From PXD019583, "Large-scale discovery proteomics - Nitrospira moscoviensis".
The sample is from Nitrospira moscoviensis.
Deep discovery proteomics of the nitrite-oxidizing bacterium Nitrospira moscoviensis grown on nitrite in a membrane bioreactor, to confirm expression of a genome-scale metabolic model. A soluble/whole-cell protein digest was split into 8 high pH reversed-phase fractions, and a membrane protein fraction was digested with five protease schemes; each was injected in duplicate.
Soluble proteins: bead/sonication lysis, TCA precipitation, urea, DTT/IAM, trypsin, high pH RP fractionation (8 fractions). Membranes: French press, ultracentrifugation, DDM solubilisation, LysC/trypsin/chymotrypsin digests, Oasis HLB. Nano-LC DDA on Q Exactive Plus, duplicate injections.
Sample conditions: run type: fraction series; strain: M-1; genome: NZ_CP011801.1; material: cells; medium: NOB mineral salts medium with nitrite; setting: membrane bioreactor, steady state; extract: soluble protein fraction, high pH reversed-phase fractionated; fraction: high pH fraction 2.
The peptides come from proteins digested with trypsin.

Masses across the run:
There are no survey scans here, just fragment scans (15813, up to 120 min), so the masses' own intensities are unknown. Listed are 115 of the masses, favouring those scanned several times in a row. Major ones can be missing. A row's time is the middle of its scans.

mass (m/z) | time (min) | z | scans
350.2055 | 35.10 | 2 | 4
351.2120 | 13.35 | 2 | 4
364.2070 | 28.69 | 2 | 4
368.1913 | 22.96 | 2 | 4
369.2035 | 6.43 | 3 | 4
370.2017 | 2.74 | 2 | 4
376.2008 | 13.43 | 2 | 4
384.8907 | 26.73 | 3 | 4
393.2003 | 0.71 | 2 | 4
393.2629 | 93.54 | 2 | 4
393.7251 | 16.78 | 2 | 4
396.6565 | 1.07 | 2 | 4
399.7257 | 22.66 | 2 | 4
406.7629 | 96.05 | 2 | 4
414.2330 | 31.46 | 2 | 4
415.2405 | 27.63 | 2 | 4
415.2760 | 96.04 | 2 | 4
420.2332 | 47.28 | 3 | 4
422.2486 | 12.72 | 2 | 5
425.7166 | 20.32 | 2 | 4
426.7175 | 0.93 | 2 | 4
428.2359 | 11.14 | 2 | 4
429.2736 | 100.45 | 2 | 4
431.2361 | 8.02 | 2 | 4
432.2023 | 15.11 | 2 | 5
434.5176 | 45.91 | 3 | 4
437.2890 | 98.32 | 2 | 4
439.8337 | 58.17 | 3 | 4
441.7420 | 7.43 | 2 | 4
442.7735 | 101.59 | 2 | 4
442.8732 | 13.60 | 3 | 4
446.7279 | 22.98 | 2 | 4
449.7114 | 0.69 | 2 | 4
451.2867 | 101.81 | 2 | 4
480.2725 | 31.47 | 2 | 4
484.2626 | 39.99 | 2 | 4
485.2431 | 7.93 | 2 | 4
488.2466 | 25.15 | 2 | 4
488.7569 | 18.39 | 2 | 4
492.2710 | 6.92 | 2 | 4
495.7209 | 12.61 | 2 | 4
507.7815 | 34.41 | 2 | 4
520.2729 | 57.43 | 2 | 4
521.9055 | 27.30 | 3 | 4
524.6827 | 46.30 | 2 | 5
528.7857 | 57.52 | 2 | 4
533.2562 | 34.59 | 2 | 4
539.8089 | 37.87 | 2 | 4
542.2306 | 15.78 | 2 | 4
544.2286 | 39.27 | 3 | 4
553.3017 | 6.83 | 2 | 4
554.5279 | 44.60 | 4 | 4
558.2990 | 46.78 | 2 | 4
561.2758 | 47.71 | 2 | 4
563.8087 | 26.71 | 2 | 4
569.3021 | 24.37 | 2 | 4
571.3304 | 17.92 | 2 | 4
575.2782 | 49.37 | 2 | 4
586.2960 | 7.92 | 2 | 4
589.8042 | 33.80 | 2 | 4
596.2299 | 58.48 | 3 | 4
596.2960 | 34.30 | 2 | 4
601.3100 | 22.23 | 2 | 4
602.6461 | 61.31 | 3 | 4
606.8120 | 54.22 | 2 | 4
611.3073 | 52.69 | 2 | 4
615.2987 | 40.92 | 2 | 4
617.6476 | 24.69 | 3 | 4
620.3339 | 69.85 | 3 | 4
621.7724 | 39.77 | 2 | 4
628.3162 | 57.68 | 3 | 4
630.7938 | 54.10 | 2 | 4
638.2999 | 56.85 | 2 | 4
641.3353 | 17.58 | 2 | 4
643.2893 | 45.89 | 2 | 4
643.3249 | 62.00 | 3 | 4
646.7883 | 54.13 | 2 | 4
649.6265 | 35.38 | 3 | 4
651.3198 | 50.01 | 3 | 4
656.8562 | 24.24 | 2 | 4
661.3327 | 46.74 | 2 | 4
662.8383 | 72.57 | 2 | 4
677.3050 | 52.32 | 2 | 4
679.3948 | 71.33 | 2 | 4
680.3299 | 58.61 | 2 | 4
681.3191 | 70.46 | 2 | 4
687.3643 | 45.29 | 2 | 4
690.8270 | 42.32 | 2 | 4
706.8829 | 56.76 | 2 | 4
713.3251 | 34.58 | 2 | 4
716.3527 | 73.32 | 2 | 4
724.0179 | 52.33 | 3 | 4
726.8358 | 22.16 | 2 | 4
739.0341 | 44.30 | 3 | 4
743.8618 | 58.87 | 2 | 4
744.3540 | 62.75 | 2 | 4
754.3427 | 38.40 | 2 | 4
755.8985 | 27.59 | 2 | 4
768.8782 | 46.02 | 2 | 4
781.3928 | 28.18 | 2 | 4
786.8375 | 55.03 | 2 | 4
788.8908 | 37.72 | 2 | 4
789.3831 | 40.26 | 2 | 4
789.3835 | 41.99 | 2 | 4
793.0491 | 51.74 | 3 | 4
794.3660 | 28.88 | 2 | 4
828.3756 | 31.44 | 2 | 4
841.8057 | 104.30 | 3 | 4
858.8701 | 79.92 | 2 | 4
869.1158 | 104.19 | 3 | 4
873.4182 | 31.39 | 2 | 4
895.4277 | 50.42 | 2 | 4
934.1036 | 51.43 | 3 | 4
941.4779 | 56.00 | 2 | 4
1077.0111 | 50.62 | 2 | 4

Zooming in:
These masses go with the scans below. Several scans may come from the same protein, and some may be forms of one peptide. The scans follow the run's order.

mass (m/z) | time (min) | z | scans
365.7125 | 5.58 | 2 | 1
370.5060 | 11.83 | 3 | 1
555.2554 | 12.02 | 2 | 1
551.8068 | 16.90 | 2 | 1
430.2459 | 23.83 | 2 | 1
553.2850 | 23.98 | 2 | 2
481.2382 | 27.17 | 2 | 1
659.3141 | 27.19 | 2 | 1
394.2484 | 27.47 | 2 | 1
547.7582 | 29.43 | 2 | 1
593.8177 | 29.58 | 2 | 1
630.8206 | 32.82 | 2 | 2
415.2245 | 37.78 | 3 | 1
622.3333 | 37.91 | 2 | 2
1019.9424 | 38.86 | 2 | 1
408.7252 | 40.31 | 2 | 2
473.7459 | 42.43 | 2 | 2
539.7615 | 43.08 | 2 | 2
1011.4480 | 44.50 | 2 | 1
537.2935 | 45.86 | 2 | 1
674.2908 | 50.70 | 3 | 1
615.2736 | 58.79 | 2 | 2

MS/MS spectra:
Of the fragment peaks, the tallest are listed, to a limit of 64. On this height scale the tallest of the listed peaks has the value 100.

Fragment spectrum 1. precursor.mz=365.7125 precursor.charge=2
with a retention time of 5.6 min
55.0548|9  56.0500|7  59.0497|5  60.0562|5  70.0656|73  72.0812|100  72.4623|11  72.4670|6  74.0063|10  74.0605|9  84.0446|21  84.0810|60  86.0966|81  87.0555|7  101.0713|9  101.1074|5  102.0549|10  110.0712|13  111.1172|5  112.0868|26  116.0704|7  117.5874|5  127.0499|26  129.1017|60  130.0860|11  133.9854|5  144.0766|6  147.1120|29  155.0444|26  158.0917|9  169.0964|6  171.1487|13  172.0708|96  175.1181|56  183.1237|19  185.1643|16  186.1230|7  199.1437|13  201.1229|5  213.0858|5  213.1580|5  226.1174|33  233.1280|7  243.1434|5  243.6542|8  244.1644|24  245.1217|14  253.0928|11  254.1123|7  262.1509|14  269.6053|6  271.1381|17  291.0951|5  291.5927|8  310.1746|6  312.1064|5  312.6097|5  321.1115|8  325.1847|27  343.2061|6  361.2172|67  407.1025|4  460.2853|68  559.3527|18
Peaks accounted for: y1 (175.1181), y2 (262.1509), y3 (361.2172), y4 (460.2853), y5 (559.3527), b2 (172.0708), b3 (271.1381), y1-NH3 (158.0917), y2-NH3 (245.1217), y3-H2O (343.2061), b2-NH3 (155.0444), b3-NH3 (254.1123), a2 (144.0766), a3 (243.1434), imm(V) (72.0812), imm(N) (87.0555), imm(R-NH3) (112.0868)
Interpretation: GNVVVSR (0.99)

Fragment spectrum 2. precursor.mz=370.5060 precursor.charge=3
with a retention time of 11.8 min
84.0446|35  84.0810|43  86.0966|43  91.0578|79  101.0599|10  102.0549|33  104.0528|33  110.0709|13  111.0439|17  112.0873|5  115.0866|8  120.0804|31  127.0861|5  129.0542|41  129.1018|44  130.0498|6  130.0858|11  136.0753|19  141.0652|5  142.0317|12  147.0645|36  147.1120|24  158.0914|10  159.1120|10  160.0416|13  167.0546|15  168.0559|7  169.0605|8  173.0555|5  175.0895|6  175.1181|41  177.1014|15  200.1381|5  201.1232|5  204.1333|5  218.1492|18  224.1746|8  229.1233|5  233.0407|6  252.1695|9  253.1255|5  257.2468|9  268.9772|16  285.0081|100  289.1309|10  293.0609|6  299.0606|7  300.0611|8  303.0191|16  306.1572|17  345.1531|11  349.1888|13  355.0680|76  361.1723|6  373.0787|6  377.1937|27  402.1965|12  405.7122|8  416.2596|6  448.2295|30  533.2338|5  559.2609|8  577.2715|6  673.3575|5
Peaks accounted for: y1 (175.1181), y2 (306.1572), y3 (377.1937), y4 (448.2295), y5 (577.2715), b4 (402.1965), b5 (533.2338), y1-NH3 (158.0914), y2-NH3 (289.1309), y5-H2O (559.2609), imm(E-H2O) (84.0446), imm(K-NH3) (84.0810), imm(E) (102.0549), imm(M) (104.0528), imm(R-NH3) (112.0873)
Interpretation: TKGDMEAAMR (0.99)

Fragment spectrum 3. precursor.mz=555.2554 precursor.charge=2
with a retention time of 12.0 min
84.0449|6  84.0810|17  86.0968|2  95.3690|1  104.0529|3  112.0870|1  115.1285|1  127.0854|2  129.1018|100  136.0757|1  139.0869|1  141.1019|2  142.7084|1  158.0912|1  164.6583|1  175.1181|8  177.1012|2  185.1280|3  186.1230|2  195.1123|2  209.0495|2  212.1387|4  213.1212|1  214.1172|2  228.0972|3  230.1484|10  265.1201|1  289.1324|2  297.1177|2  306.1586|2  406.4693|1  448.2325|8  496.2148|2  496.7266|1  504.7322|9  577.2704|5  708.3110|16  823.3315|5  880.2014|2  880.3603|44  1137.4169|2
Same neutral mass as scan 2, in a different charge state and at about the same time. Recurring here: that scan's y1, y2, y4 and y5.
Peaks accounted for: y1 (175.1181), y2 (306.1586), y4 (448.2325), y5 (577.2704), y6 (708.3110), y7 (823.3315), y8 (880.3603), y9++ (504.7322), b2 (230.1484), y1-NH3 (158.0912), y2-NH3 (289.1324), y9-NH3++ (496.2148), b2-H2O (212.1387), b2-NH3 (213.1212), KG internal (186.1230), imm(E-H2O) (84.0449), imm(K-NH3) (84.0810), imm(M) (104.0529), imm(R-NH3) (112.0870)
Interpretation: TKGDMEAAMR (0.99)

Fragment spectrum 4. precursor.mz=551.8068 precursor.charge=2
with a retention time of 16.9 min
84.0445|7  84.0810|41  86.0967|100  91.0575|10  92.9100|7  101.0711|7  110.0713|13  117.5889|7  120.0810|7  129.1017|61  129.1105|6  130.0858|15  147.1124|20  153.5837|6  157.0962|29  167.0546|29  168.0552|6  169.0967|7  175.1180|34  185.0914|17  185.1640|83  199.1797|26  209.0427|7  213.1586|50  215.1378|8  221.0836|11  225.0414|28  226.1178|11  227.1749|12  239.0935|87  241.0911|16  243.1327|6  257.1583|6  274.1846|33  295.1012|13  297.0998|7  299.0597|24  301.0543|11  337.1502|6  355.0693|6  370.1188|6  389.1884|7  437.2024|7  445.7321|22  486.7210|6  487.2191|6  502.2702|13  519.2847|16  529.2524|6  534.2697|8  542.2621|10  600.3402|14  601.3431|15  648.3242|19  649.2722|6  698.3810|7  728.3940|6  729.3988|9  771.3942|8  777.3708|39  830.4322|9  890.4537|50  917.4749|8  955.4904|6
Peaks accounted for: y1 (147.1124), y4 (519.2847), y5 (648.3242), y6 (777.3708), y6++ (389.1884), y7 (890.4537), y7++ (445.7321), y8++ (502.2702), b2 (213.1586), y1-H2O (129.1017), y1-NH3 (130.0858), a2 (185.1640), imm(E-H2O) (84.0445), imm(K-NH3) (84.0810), imm(L/I) (86.0967)
Interpretation: VLLEETRDK (0.99)

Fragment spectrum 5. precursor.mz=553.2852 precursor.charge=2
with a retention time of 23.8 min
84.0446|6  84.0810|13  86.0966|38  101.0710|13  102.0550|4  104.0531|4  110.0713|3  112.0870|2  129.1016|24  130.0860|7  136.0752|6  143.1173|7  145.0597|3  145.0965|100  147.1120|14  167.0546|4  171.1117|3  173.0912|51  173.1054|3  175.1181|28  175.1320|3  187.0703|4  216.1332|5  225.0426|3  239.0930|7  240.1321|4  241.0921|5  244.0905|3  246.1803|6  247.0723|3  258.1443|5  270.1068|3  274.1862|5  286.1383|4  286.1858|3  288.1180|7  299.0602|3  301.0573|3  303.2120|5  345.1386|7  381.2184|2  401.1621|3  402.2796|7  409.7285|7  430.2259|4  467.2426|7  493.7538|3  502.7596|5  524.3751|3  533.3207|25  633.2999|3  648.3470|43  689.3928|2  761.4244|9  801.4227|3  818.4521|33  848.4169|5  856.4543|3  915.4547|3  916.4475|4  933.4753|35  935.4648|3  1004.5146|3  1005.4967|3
Peaks accounted for: y1 (175.1181), y2 (303.2120), y3 (402.2796), y4 (533.3207), y5 (648.3470), y6 (761.4244), y6++ (381.2184), y7 (818.4521), y7++ (409.7285), y8 (933.4753), y8++ (467.2426), y9 (1004.5146), y9++ (502.7596), b2 (173.0912), b3 (288.1180), b4 (345.1386), y2-NH3 (286.1858), y7-NH3 (801.4227), y8-NH3 (916.4475), y9-H2O++ (493.7538), b3-H2O (270.1068), a2 (145.0965), GI-CO internal (143.1173), GI internal (171.1117), AD internal (187.0703), ADG internal (244.0905), DM internal (247.0723), DGI internal (286.1383), DGID internal (401.1621), imm(K-NH3) (84.0810), imm(L/I) (86.0966), imm(M) (104.0531), imm(R-NH3) (112.0870)
Interpretation: TADGIDMVKR (0.99)

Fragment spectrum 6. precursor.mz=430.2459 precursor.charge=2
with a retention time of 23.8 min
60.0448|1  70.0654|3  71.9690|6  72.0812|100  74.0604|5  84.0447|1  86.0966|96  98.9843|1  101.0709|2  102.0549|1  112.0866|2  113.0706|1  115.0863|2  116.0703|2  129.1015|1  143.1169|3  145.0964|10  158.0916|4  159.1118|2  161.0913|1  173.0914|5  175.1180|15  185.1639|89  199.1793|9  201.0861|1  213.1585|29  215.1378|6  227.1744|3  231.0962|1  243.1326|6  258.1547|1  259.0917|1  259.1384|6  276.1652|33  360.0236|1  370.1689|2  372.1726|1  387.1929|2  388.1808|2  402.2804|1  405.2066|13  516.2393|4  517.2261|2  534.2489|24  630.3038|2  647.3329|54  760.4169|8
Against scan 4, this peptide measures about 243.12 Da lighter. Recurring here: scan 4's b2. Moved by the same mass: that scan's y4 to 276.1652 (y2 here), y5 to 405.2066 (y3 here), y6 to 534.2489 (y4 here), y7 to 647.3329 (y5 here).
Peaks accounted for: y1 (175.1180), y2 (276.1652), y3 (405.2066), y4 (534.2489), y5 (647.3329), y6 (760.4169), b2 (213.1585), y1-NH3 (158.0916), y2-H2O (258.1547), y2-NH3 (259.1384), y3-H2O (387.1929), y3-NH3 (388.1808), y4-H2O (516.2393), y4-NH3 (517.2261), y5-NH3 (630.3038), a2 (185.1639), LL-CO internal (199.1793), LE-CO internal (215.1378), LL internal (227.1744), ET internal (231.0962), LE internal (243.1326), EE internal (259.0917), LEE internal (372.1726), imm(V) (72.0812), imm(T) (74.0604), imm(E-H2O) (84.0447), imm(L/I) (86.0966), imm(E) (102.0549), imm(R-NH3) (112.0866)
Interpretation: VLLEETR (0.99)

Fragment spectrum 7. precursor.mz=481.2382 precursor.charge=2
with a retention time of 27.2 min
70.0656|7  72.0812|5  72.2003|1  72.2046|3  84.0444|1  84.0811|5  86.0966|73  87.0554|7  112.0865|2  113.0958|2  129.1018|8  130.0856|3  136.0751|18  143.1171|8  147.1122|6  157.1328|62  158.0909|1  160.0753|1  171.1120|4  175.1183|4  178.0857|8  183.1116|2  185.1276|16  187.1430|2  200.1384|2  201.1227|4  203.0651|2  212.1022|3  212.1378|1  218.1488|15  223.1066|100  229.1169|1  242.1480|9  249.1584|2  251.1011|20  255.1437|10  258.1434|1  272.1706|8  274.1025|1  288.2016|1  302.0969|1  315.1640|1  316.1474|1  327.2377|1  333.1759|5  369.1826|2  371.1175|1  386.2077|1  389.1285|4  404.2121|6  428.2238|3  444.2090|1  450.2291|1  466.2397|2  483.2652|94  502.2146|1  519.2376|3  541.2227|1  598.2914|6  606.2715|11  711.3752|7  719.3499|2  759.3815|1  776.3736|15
Peaks accounted for: y1 (175.1183), y2 (272.1706), y4 (483.2652), y5 (598.2914), y6 (711.3752), b2 (251.1011), y1-NH3 (158.0909), y2-NH3 (255.1437), y3-NH3 (369.1826), y4-NH3 (466.2397), a2 (223.1066), LD-CO internal (201.1227), PN internal (212.1022), LD internal (229.1169), imm(P) (70.0656), imm(L/I) (86.0966), imm(N) (87.0554), imm(R-NH3) (112.0865), imm(Y) (136.0751)
Interpretation: SYLDPNPR (0.99)

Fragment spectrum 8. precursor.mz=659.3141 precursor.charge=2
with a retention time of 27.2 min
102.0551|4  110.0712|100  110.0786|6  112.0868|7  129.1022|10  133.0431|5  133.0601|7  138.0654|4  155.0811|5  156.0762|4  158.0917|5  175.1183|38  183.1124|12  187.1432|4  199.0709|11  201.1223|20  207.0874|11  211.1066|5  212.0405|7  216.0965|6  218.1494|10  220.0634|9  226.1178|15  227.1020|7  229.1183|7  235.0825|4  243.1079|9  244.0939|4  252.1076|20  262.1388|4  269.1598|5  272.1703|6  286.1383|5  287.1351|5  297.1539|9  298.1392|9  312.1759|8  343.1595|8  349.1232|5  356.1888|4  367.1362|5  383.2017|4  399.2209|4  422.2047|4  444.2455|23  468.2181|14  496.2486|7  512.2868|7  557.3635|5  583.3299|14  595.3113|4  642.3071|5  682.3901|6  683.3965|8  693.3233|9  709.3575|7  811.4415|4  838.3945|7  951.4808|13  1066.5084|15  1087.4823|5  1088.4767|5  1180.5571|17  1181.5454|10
Peaks accounted for: y1 (175.1183), y4 (496.2486), y5 (595.3113), y6 (709.3575), y7 (838.3945), y8 (951.4808), y9 (1066.5084), y10 (1180.5571), b2 (252.1076), b3 (367.1362), y1-NH3 (158.0917), y3-NH3 (422.2047), b2-NH3 (235.0825), b3-H2O (349.1232), DL-CO internal (201.1223), DL internal (229.1183), NDL internal (343.1595), imm(E) (102.0551), imm(H) (110.0712), imm(R-NH3) (112.0868)
Interpretation: HNDLENVGYTR (0.90)

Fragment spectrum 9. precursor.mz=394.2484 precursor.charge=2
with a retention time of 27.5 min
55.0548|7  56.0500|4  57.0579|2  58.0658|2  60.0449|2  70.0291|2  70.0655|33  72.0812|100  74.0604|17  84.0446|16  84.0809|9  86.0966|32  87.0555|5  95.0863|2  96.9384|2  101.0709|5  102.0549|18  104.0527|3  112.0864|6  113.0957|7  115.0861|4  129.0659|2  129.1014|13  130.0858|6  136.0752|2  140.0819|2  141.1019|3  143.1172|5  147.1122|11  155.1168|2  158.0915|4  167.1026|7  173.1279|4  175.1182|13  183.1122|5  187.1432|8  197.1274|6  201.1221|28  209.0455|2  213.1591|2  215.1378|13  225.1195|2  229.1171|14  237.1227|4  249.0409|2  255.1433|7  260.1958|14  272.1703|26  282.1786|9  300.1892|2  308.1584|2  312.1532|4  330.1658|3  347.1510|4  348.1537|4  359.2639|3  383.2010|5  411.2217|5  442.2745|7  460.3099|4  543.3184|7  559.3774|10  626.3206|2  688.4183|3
Peaks accounted for: y1 (147.1122), y2 (260.1958), y3 (359.2639), y4 (460.3099), y5 (559.3774), y6 (688.4183), b2 (229.1171), y1-H2O (129.1014), y1-NH3 (130.0858), b4-H2O (411.2217), a2 (201.1221), a3 (300.1892), VL internal (213.1591), EVT-H2O internal (312.1532), EVT internal (330.1658), imm(V) (72.0812), imm(T) (74.0604), imm(E-H2O) (84.0446), imm(K-NH3) (84.0809), imm(L/I) (86.0966), imm(E) (102.0549)
Interpretation: VEVTVLK (0.99)

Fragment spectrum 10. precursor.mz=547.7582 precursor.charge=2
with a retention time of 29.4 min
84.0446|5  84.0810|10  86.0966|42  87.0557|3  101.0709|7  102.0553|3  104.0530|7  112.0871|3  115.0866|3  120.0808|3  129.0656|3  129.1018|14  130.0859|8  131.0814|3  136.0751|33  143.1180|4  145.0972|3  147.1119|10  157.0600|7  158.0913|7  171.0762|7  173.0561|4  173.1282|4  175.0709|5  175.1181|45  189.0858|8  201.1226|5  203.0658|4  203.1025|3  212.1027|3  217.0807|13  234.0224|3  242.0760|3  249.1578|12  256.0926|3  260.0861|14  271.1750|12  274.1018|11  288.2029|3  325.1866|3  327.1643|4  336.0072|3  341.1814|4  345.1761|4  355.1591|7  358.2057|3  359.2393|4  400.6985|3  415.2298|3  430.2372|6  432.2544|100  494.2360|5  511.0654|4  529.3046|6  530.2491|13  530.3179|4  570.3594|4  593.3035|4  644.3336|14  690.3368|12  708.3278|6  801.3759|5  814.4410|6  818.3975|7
Peaks accounted for: y1 (175.1181), y4 (494.2360), y5 (593.3035), y6 (708.3278), b2 (217.0807), b3 (274.1018), y1-NH3 (158.0913), y4-CH4SO (430.2372), y5-CH4SO (529.3046), y6-CH4SO (644.3336), y8-CH4SO (814.4410), b3-H2O (256.0926), a2 (189.0858), imm(L/I) (86.0966), imm(M) (104.0530), imm(R-NH3) (112.0871)
Interpretation: TDGLDVTAM[Oxidation]R (0.99)

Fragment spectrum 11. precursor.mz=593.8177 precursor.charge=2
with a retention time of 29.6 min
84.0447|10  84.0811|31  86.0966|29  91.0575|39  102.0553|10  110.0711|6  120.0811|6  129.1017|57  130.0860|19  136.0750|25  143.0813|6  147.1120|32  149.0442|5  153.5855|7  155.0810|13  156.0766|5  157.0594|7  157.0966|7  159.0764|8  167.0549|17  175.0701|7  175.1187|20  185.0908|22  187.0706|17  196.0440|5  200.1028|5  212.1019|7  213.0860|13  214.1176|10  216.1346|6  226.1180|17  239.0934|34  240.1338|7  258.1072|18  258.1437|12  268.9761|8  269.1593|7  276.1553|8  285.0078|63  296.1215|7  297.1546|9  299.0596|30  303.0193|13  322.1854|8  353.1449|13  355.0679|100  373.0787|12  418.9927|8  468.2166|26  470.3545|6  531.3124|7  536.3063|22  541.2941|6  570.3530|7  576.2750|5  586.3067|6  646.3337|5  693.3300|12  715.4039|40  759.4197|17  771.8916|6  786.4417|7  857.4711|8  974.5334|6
Peaks accounted for: y1 (147.1120), y2 (276.1553), y5 (531.3124), y6 (646.3337), y7 (759.4197), y9 (974.5334), y10++ (536.3063), b2 (213.0860), b5 (541.2941), y1-H2O (129.1017), y1-NH3 (130.0860), y2-H2O (258.1437), a2 (185.0908), imm(E-H2O) (84.0447), imm(K-NH3) (84.0811), imm(L/I) (86.0966), imm(E) (102.0553)
Interpretation: DPSKLDAALEK (0.99)

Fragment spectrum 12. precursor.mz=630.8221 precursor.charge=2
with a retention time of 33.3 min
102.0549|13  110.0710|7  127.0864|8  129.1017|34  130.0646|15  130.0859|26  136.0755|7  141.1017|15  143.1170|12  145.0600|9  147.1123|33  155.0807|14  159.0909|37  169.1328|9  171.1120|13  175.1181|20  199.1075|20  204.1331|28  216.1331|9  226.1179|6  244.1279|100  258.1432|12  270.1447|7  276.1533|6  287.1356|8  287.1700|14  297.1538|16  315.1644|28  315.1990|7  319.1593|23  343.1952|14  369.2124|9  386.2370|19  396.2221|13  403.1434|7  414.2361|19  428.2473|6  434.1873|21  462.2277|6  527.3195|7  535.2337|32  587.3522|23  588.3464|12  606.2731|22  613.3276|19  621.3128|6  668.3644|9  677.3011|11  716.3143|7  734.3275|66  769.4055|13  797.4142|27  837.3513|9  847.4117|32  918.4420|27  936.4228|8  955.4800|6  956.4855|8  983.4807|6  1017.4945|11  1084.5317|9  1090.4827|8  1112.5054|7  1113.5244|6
Peaks accounted for: y1 (147.1123), y2 (204.1331), y3 (319.1593), y4 (434.1873), y5 (535.2337), y6 (606.2731), y7 (677.3011), y8 (734.3275), y9 (847.4117), y10 (918.4420), b2 (145.0600), b3 (244.1279), b4 (343.1952), b5 (414.2361), b6 (527.3195), y1-H2O (129.1017), y1-NH3 (130.0859), y8-H2O (716.3143), b3-H2O (226.1179), b5-H2O (396.2221), a3 (216.1331), a4 (315.1990), a5 (386.2370), VA-CO internal (143.1170), VA internal (171.1120), ATDD internal (403.1434)
Interpretation: SGVVALGAATDDGK (0.99)

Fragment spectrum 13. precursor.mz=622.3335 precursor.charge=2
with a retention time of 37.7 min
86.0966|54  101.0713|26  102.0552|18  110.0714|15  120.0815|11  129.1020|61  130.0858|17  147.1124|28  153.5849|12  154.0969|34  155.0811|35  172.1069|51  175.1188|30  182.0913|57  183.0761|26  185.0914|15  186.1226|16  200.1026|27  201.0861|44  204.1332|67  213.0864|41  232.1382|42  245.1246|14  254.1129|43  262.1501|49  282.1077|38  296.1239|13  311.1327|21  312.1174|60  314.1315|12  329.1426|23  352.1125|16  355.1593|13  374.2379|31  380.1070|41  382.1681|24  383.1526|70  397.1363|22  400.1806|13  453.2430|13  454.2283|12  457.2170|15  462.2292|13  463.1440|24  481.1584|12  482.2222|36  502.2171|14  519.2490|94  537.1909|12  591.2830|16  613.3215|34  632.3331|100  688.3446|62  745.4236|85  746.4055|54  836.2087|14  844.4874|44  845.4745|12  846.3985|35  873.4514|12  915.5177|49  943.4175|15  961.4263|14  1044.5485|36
Peaks accounted for: y1 (175.1188), y2 (262.1501), y4 (462.2292), y5 (519.2490), y6 (632.3331), y7 (745.4236), y8 (844.4874), y9 (915.5177), y10 (1044.5485), b2 (200.1026), b3 (329.1426), b4 (400.1806), y2-NH3 (245.1246), y5-NH3 (502.2171), b2-H2O (182.0913), b2-NH3 (183.0761), b3-H2O (311.1327), b3-NH3 (312.1174), b4-H2O (382.1681), b4-NH3 (383.1526), b5-NH3 (482.2222), a1 (101.0713), a2 (172.1069), precursor-H2O++ (613.3215), AE internal (201.0861), imm(L/I) (86.0966), imm(E) (102.0552)
Interpretation: QAEAVLIGAESR (0.99)

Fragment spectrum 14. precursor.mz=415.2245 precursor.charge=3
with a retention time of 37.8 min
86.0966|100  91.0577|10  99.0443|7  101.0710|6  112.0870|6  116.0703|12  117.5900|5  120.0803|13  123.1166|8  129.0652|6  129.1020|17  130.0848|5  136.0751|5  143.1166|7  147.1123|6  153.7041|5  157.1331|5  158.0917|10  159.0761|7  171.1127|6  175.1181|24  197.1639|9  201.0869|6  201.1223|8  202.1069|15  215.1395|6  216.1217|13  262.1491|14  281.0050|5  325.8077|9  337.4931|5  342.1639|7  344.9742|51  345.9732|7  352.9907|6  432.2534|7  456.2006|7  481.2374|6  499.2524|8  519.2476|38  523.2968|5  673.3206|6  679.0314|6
The same neutral mass as scan 13, at another charge and at about the same time. The peaks in common include that scan's y1, y2 and y5.
Peaks accounted for: y1 (175.1181), y2 (262.1491), y5 (519.2476), b5 (499.2524), y1-NH3 (158.0917), b5-H2O (481.2374), a1 (101.0710), GA internal (129.0652), AV-CO internal (143.1166), AV internal (171.1127), AE internal (201.0869), imm(L/I) (86.0966), imm(R-NH3) (112.0870)
Interpretation: QAEAVLIGAESR (0.90)

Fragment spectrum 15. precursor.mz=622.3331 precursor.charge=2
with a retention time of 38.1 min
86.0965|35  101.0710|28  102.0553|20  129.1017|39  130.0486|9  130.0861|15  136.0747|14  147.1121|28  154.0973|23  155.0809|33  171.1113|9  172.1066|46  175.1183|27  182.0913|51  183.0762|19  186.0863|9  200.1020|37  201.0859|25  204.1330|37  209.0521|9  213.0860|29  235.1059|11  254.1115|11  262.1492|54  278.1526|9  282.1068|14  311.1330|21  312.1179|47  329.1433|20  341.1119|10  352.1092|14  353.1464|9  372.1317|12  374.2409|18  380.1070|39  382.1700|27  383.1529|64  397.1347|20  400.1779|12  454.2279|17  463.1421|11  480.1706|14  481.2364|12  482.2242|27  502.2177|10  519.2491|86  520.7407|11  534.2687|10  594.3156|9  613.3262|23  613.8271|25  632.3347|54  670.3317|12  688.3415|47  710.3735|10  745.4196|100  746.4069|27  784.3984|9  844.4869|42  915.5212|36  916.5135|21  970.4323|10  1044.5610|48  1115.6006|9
Same neutral mass as scan 14, in a different charge state and at about the same time. Recurring here: scan 14's y1, y2 and y5.
Peaks accounted for: y1 (175.1183), y2 (262.1492), y5 (519.2491), y6 (632.3347), y7 (745.4196), y8 (844.4869), y9 (915.5212), y10 (1044.5610), y11 (1115.6006), b2 (200.1020), b3 (329.1433), b4 (400.1779), y5-NH3 (502.2177), b2-H2O (182.0913), b2-NH3 (183.0762), b3-H2O (311.1330), b3-NH3 (312.1179), b4-H2O (382.1700), b4-NH3 (383.1529), b5-H2O (481.2364), b5-NH3 (482.2242), b6-H2O (594.3156), a1 (101.0710), a2 (172.1066), precursor-H2O++ (613.3262), precursor-NH3++ (613.8271), AV internal (171.1113), AE internal (201.0859), imm(L/I) (86.0965), imm(E) (102.0553)
Interpretation: QAEAVLIGAESR (0.99)

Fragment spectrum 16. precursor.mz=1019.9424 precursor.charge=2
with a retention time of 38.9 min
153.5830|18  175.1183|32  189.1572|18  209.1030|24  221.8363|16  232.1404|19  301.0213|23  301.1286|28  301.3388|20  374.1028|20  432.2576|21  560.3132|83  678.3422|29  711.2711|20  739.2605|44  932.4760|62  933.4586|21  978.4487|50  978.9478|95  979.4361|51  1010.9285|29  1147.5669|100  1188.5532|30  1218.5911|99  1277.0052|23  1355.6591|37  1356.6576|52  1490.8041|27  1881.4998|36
Peaks accounted for: y1 (175.1183), y2 (232.1404), y4 (432.2576), y5 (560.3132), y9 (932.4760), y11 (1147.5669), y12 (1218.5911), y13 (1355.6591), y13++ (678.3422), b3-NH3 (374.1028), precursor-NH3++ (1010.9285), HA internal (209.1030), YH internal (301.1286), y13 M+1 (1356.6576)
Interpretation: QM[Oxidation]DEYHASQGSLDQSLGR isolated at M+1 (0.85) / Q[Deamidated]M[Oxidation]DEYHASQGSLDQSLGR (0.05)
The 1 Da shift has two readings: isotope or deamidation.

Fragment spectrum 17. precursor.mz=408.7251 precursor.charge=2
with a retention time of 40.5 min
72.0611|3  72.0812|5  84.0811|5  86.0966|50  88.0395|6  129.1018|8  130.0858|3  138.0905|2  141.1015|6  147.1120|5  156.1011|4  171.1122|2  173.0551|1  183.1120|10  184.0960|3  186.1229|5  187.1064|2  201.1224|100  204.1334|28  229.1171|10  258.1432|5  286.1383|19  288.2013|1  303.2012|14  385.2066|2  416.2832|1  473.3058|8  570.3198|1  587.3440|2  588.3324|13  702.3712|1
Peaks accounted for: y1 (147.1120), y2 (204.1334), y3 (303.2012), y4 (416.2832), y5 (473.3058), y6 (588.3324), b2 (229.1171), y1-H2O (129.1018), y1-NH3 (130.0858), y2-H2O (186.1229), y2-NH3 (187.1064), y6-H2O (570.3198), a1 (88.0395), a2 (201.1224), GL internal (171.1122), DG internal (173.0551), LDG internal (286.1383), DGLV internal (385.2066), imm(V) (72.0812), imm(K-NH3) (84.0811), imm(L/I) (86.0966)
Interpretation: DLDGLVGK (0.99)

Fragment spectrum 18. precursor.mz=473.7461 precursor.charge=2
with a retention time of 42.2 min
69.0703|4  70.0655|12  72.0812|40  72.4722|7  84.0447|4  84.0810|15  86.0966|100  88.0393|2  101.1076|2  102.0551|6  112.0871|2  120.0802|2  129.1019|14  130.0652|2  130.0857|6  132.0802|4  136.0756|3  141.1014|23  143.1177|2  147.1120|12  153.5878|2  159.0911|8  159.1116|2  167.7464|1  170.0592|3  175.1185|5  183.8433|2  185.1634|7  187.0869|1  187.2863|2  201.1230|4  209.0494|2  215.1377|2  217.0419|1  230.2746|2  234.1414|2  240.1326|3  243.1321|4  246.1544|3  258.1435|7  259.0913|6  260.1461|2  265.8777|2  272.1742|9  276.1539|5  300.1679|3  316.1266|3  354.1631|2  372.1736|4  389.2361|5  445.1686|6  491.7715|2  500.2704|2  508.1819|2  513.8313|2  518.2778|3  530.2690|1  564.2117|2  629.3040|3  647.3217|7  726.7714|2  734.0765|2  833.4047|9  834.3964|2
Peaks accounted for: y1 (147.1120), y2 (276.1539), y3 (389.2361), y4 (518.2778), y5 (647.3217), y6 (833.4047), b2 (300.1679), y1-H2O (129.1019), y1-NH3 (130.0857), y2-H2O (258.1435), y4-H2O (500.2704), y5-H2O (629.3040), a2 (272.1742), EL-CO internal (215.1377), EL internal (243.1321), EE internal (259.0913), WE internal (316.1266), EEL-H2O internal (354.1631), EEL internal (372.1736), WEE internal (445.1686), imm(E-H2O) (84.0447), imm(K-NH3) (84.0810), imm(L/I) (86.0966), imm(K) (101.1076), imm(E) (102.0551), imm(W) (159.0911)
Interpretation: IWEELEK (0.99)

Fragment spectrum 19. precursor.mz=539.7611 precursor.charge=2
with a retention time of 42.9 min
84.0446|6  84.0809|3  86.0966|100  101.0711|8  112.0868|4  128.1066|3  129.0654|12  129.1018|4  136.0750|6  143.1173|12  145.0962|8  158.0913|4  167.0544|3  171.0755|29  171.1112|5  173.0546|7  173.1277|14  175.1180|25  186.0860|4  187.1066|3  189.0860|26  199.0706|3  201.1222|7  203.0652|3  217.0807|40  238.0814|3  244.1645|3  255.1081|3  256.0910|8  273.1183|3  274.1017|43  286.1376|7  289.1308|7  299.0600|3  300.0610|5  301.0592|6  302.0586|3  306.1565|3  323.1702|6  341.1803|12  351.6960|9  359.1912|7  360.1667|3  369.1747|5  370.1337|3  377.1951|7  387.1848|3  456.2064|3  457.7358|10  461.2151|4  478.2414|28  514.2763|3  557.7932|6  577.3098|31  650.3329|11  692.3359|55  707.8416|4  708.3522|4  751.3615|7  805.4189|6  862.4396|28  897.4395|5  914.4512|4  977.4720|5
Relative to scan 10, the neutral mass is about 15.99 Da lighter. Recurring here: that scan's b2, b3 and y1. Moved by the same mass: that scan's y4 to 478.2414, y5 to 577.3098, y6 to 692.3359.
Peaks accounted for: y1 (175.1180), y2 (306.1565), y3 (377.1951), y4 (478.2414), y5 (577.3098), y6 (692.3359), y7 (805.4189), y8 (862.4396), y9 (977.4720), b2 (217.0807), b3 (274.1017), b4 (387.1848), y1-NH3 (158.0913), y2-NH3 (289.1308), y3-NH3 (360.1667), y4-NH3 (461.2151), b2-H2O (199.0706), b3-H2O (256.0910), b4-H2O (369.1747), a2 (189.0860), a4 (359.1912), GL-CO internal (143.1173), GL internal (171.1112), DG internal (173.0546), VT-CO internal (173.1277), VT internal (201.1222), DGL internal (286.1376), imm(L/I) (86.0966), imm(R-NH3) (112.0868)
Interpretation: TDGLDVTAMR (0.99)

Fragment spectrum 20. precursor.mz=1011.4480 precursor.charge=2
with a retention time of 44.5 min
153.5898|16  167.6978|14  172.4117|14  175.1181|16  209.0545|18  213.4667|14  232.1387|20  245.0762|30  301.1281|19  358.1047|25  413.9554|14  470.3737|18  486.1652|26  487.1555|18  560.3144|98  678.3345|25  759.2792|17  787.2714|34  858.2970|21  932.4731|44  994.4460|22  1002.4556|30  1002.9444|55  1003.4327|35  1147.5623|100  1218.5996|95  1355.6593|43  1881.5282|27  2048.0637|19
Peaks accounted for: y1 (175.1181), y2 (232.1387), y5 (560.3144), y9 (932.4731), y11 (1147.5623), y12 (1218.5996), y13 (1355.6593), y13++ (678.3345), b3-NH3 (358.1047), b4-H2O (486.1652), b6-NH3 (787.2714), b7-NH3 (858.2970), DE internal (245.0762), YH internal (301.1281)
Interpretation: QMDEYHASQGSLDQSLGR (0.90)

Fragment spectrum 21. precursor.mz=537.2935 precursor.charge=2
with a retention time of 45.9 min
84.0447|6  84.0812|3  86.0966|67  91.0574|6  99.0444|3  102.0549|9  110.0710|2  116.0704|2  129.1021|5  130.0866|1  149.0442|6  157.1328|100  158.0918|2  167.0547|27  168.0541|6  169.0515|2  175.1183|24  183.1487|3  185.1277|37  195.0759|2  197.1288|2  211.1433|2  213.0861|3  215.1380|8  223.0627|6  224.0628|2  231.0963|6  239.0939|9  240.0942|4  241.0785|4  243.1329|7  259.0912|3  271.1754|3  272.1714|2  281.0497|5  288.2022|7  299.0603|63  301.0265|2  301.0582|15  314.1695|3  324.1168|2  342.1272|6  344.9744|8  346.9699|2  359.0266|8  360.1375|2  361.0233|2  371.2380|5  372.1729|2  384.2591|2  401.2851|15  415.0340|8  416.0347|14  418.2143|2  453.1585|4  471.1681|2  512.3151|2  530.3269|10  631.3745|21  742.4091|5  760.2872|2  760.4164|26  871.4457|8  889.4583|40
Peaks accounted for: y1 (175.1183), y2 (288.2022), y3 (401.2851), y4 (530.3269), y5 (631.3745), y6 (760.4164), y7 (889.4583), b2 (185.1277), b3 (314.1695), y1-NH3 (158.0918), y2-NH3 (271.1754), y3-NH3 (384.2591), y4-H2O (512.3151), y6-H2O (742.4091), y7-H2O (871.4457), a2 (157.1328), ET-H2O internal (213.0861), LE-CO internal (215.1380), ET internal (231.0963), EE-H2O internal (241.0785), LE internal (243.1329), EE internal (259.0912), EET-H2O internal (342.1272), EET internal (360.1375), LEE internal (372.1729), imm(E-H2O) (84.0447), imm(L/I) (86.0966), imm(E) (102.0549)
Interpretation: ALEETELLR (0.99)

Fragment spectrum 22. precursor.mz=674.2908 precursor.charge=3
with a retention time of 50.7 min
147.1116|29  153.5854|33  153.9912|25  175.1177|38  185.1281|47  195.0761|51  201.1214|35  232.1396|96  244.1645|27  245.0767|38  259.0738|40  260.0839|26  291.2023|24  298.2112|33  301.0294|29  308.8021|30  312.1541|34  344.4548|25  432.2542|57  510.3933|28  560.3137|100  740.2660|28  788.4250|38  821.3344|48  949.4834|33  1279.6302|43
Against scan 20, this peptide measures about 1.03 Da lighter. Shared peaks include that scan's y1, y2 and y5.
Peaks accounted for: y1 (175.1177), y2 (232.1396), y4 (432.2542), y5 (560.3137), y7 (788.4250), b2 (259.0738), b2-CH4SO (195.0761)
Interpretation: [Gln->pyro-Glu]-QM[Oxidation]DEYHASQGSLDQSLGR (0.90)

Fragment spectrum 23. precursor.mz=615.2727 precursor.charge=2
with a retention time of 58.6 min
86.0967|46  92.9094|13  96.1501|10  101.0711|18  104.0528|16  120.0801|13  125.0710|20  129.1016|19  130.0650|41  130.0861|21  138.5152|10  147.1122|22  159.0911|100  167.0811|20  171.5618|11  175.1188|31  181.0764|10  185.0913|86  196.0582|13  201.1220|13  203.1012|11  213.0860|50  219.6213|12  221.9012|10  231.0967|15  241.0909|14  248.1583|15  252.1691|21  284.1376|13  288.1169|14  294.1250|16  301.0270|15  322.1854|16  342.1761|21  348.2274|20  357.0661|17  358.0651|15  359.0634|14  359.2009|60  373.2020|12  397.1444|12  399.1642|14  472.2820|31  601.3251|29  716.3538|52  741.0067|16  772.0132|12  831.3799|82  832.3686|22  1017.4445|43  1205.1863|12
Peaks accounted for: y1 (175.1188), y3 (359.2009), y4 (472.2820), y5 (601.3251), y6 (716.3538), y7 (831.3799), y8 (1017.4445), b2 (213.0860), b3 (399.1642), y3-NH3 (342.1761), a2 (185.0913), PW internal (284.1376), imm(L/I) (86.0967), imm(W) (159.0911)
Interpretation: DPWDDEIPSR (0.99)

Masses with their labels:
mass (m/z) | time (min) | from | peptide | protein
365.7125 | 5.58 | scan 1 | GNVVVSR | rpsA
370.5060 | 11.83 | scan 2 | TKGDMEAAMR | Na+-translocating membrane potential-generating system MpsC domain-containing protein (A0A0K2GJU0)
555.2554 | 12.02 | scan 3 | TKGDMEAAMR | Na+-translocating membrane potential-generating system MpsC domain-containing protein (A0A0K2GJU0)
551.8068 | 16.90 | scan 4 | VLLEETRDK | rpsA
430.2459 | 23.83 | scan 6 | VLLEETR | rpsA
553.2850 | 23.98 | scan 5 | TADGIDMVKR | Na+-translocating membrane potential-generating system MpsC domain-containing protein (A0A0K2GJU0)
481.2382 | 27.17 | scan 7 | SYLDPNPR | Uncharacterized protein (A0A0K2GCT6)
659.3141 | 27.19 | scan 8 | HNDLENVGYTR | alaS
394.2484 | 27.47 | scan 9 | VEVTVLK | rpsA
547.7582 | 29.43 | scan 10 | TDGLDVTAM[Oxidation]R | alaS
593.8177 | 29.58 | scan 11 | DPSKLDAALEK | alaS
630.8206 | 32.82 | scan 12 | SGVVALGAATDDGK | alaS
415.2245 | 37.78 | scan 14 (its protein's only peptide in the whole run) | QAEAVLIGAESR | Putative quinol-cytochrome c reductase, iron sulfur subunit (A0A0K2GAT1) (rests on one peptide)
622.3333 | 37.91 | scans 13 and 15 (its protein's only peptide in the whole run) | QAEAVLIGAESR | Putative quinol-cytochrome c reductase, iron sulfur subunit (A0A0K2GAT1) (rests on one peptide)
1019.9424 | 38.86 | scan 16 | QM[Oxidation]DEYHASQGSLDQSLGR isolated at M+1 | rpsA
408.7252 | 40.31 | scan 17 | DLDGLVGK | rpsA
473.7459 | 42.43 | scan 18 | IWEELEK | rpsA
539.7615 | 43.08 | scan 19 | TDGLDVTAMR | alaS
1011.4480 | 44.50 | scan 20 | QMDEYHASQGSLDQSLGR | rpsA
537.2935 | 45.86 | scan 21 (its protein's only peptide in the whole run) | ALEETELLR | Uncharacterized protein (A0A0K2G9V9) (rests on one peptide)
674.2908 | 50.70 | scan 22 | [Gln->pyro-Glu]-QM[Oxidation]DEYHASQGSLDQSLGR | rpsA
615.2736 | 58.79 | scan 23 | DPWDDEIPSR | rpsA

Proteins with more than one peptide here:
- Scans 1, 4, 6, 9, 16, 17, 18, 20, 22 and 23: 8 peptides of Small ribosomal subunit protein bS1 (rpsA, A0A0K2G782). These scans cover residues 103-109, 151-158, 172-178, 180-188, 249-255, 447-456 and 539-556 of its 569 residues.
- Scans 2, 3 and 5: 2 peptides of Na+-translocating membrane potential-generating system MpsC domain-containing protein (NITMOv2_4852, A0A0K2GJU0). These scans cover residues 6-15 and 60-69 of its 123 residues.
- Scans 8, 10, 11, 12 and 19: 4 peptides of Alanine--tRNA ligase (alaS, A0A0K2GD80). These scans cover residues 75-85, 777-786, 798-811 and 856-866 of its 877 residues.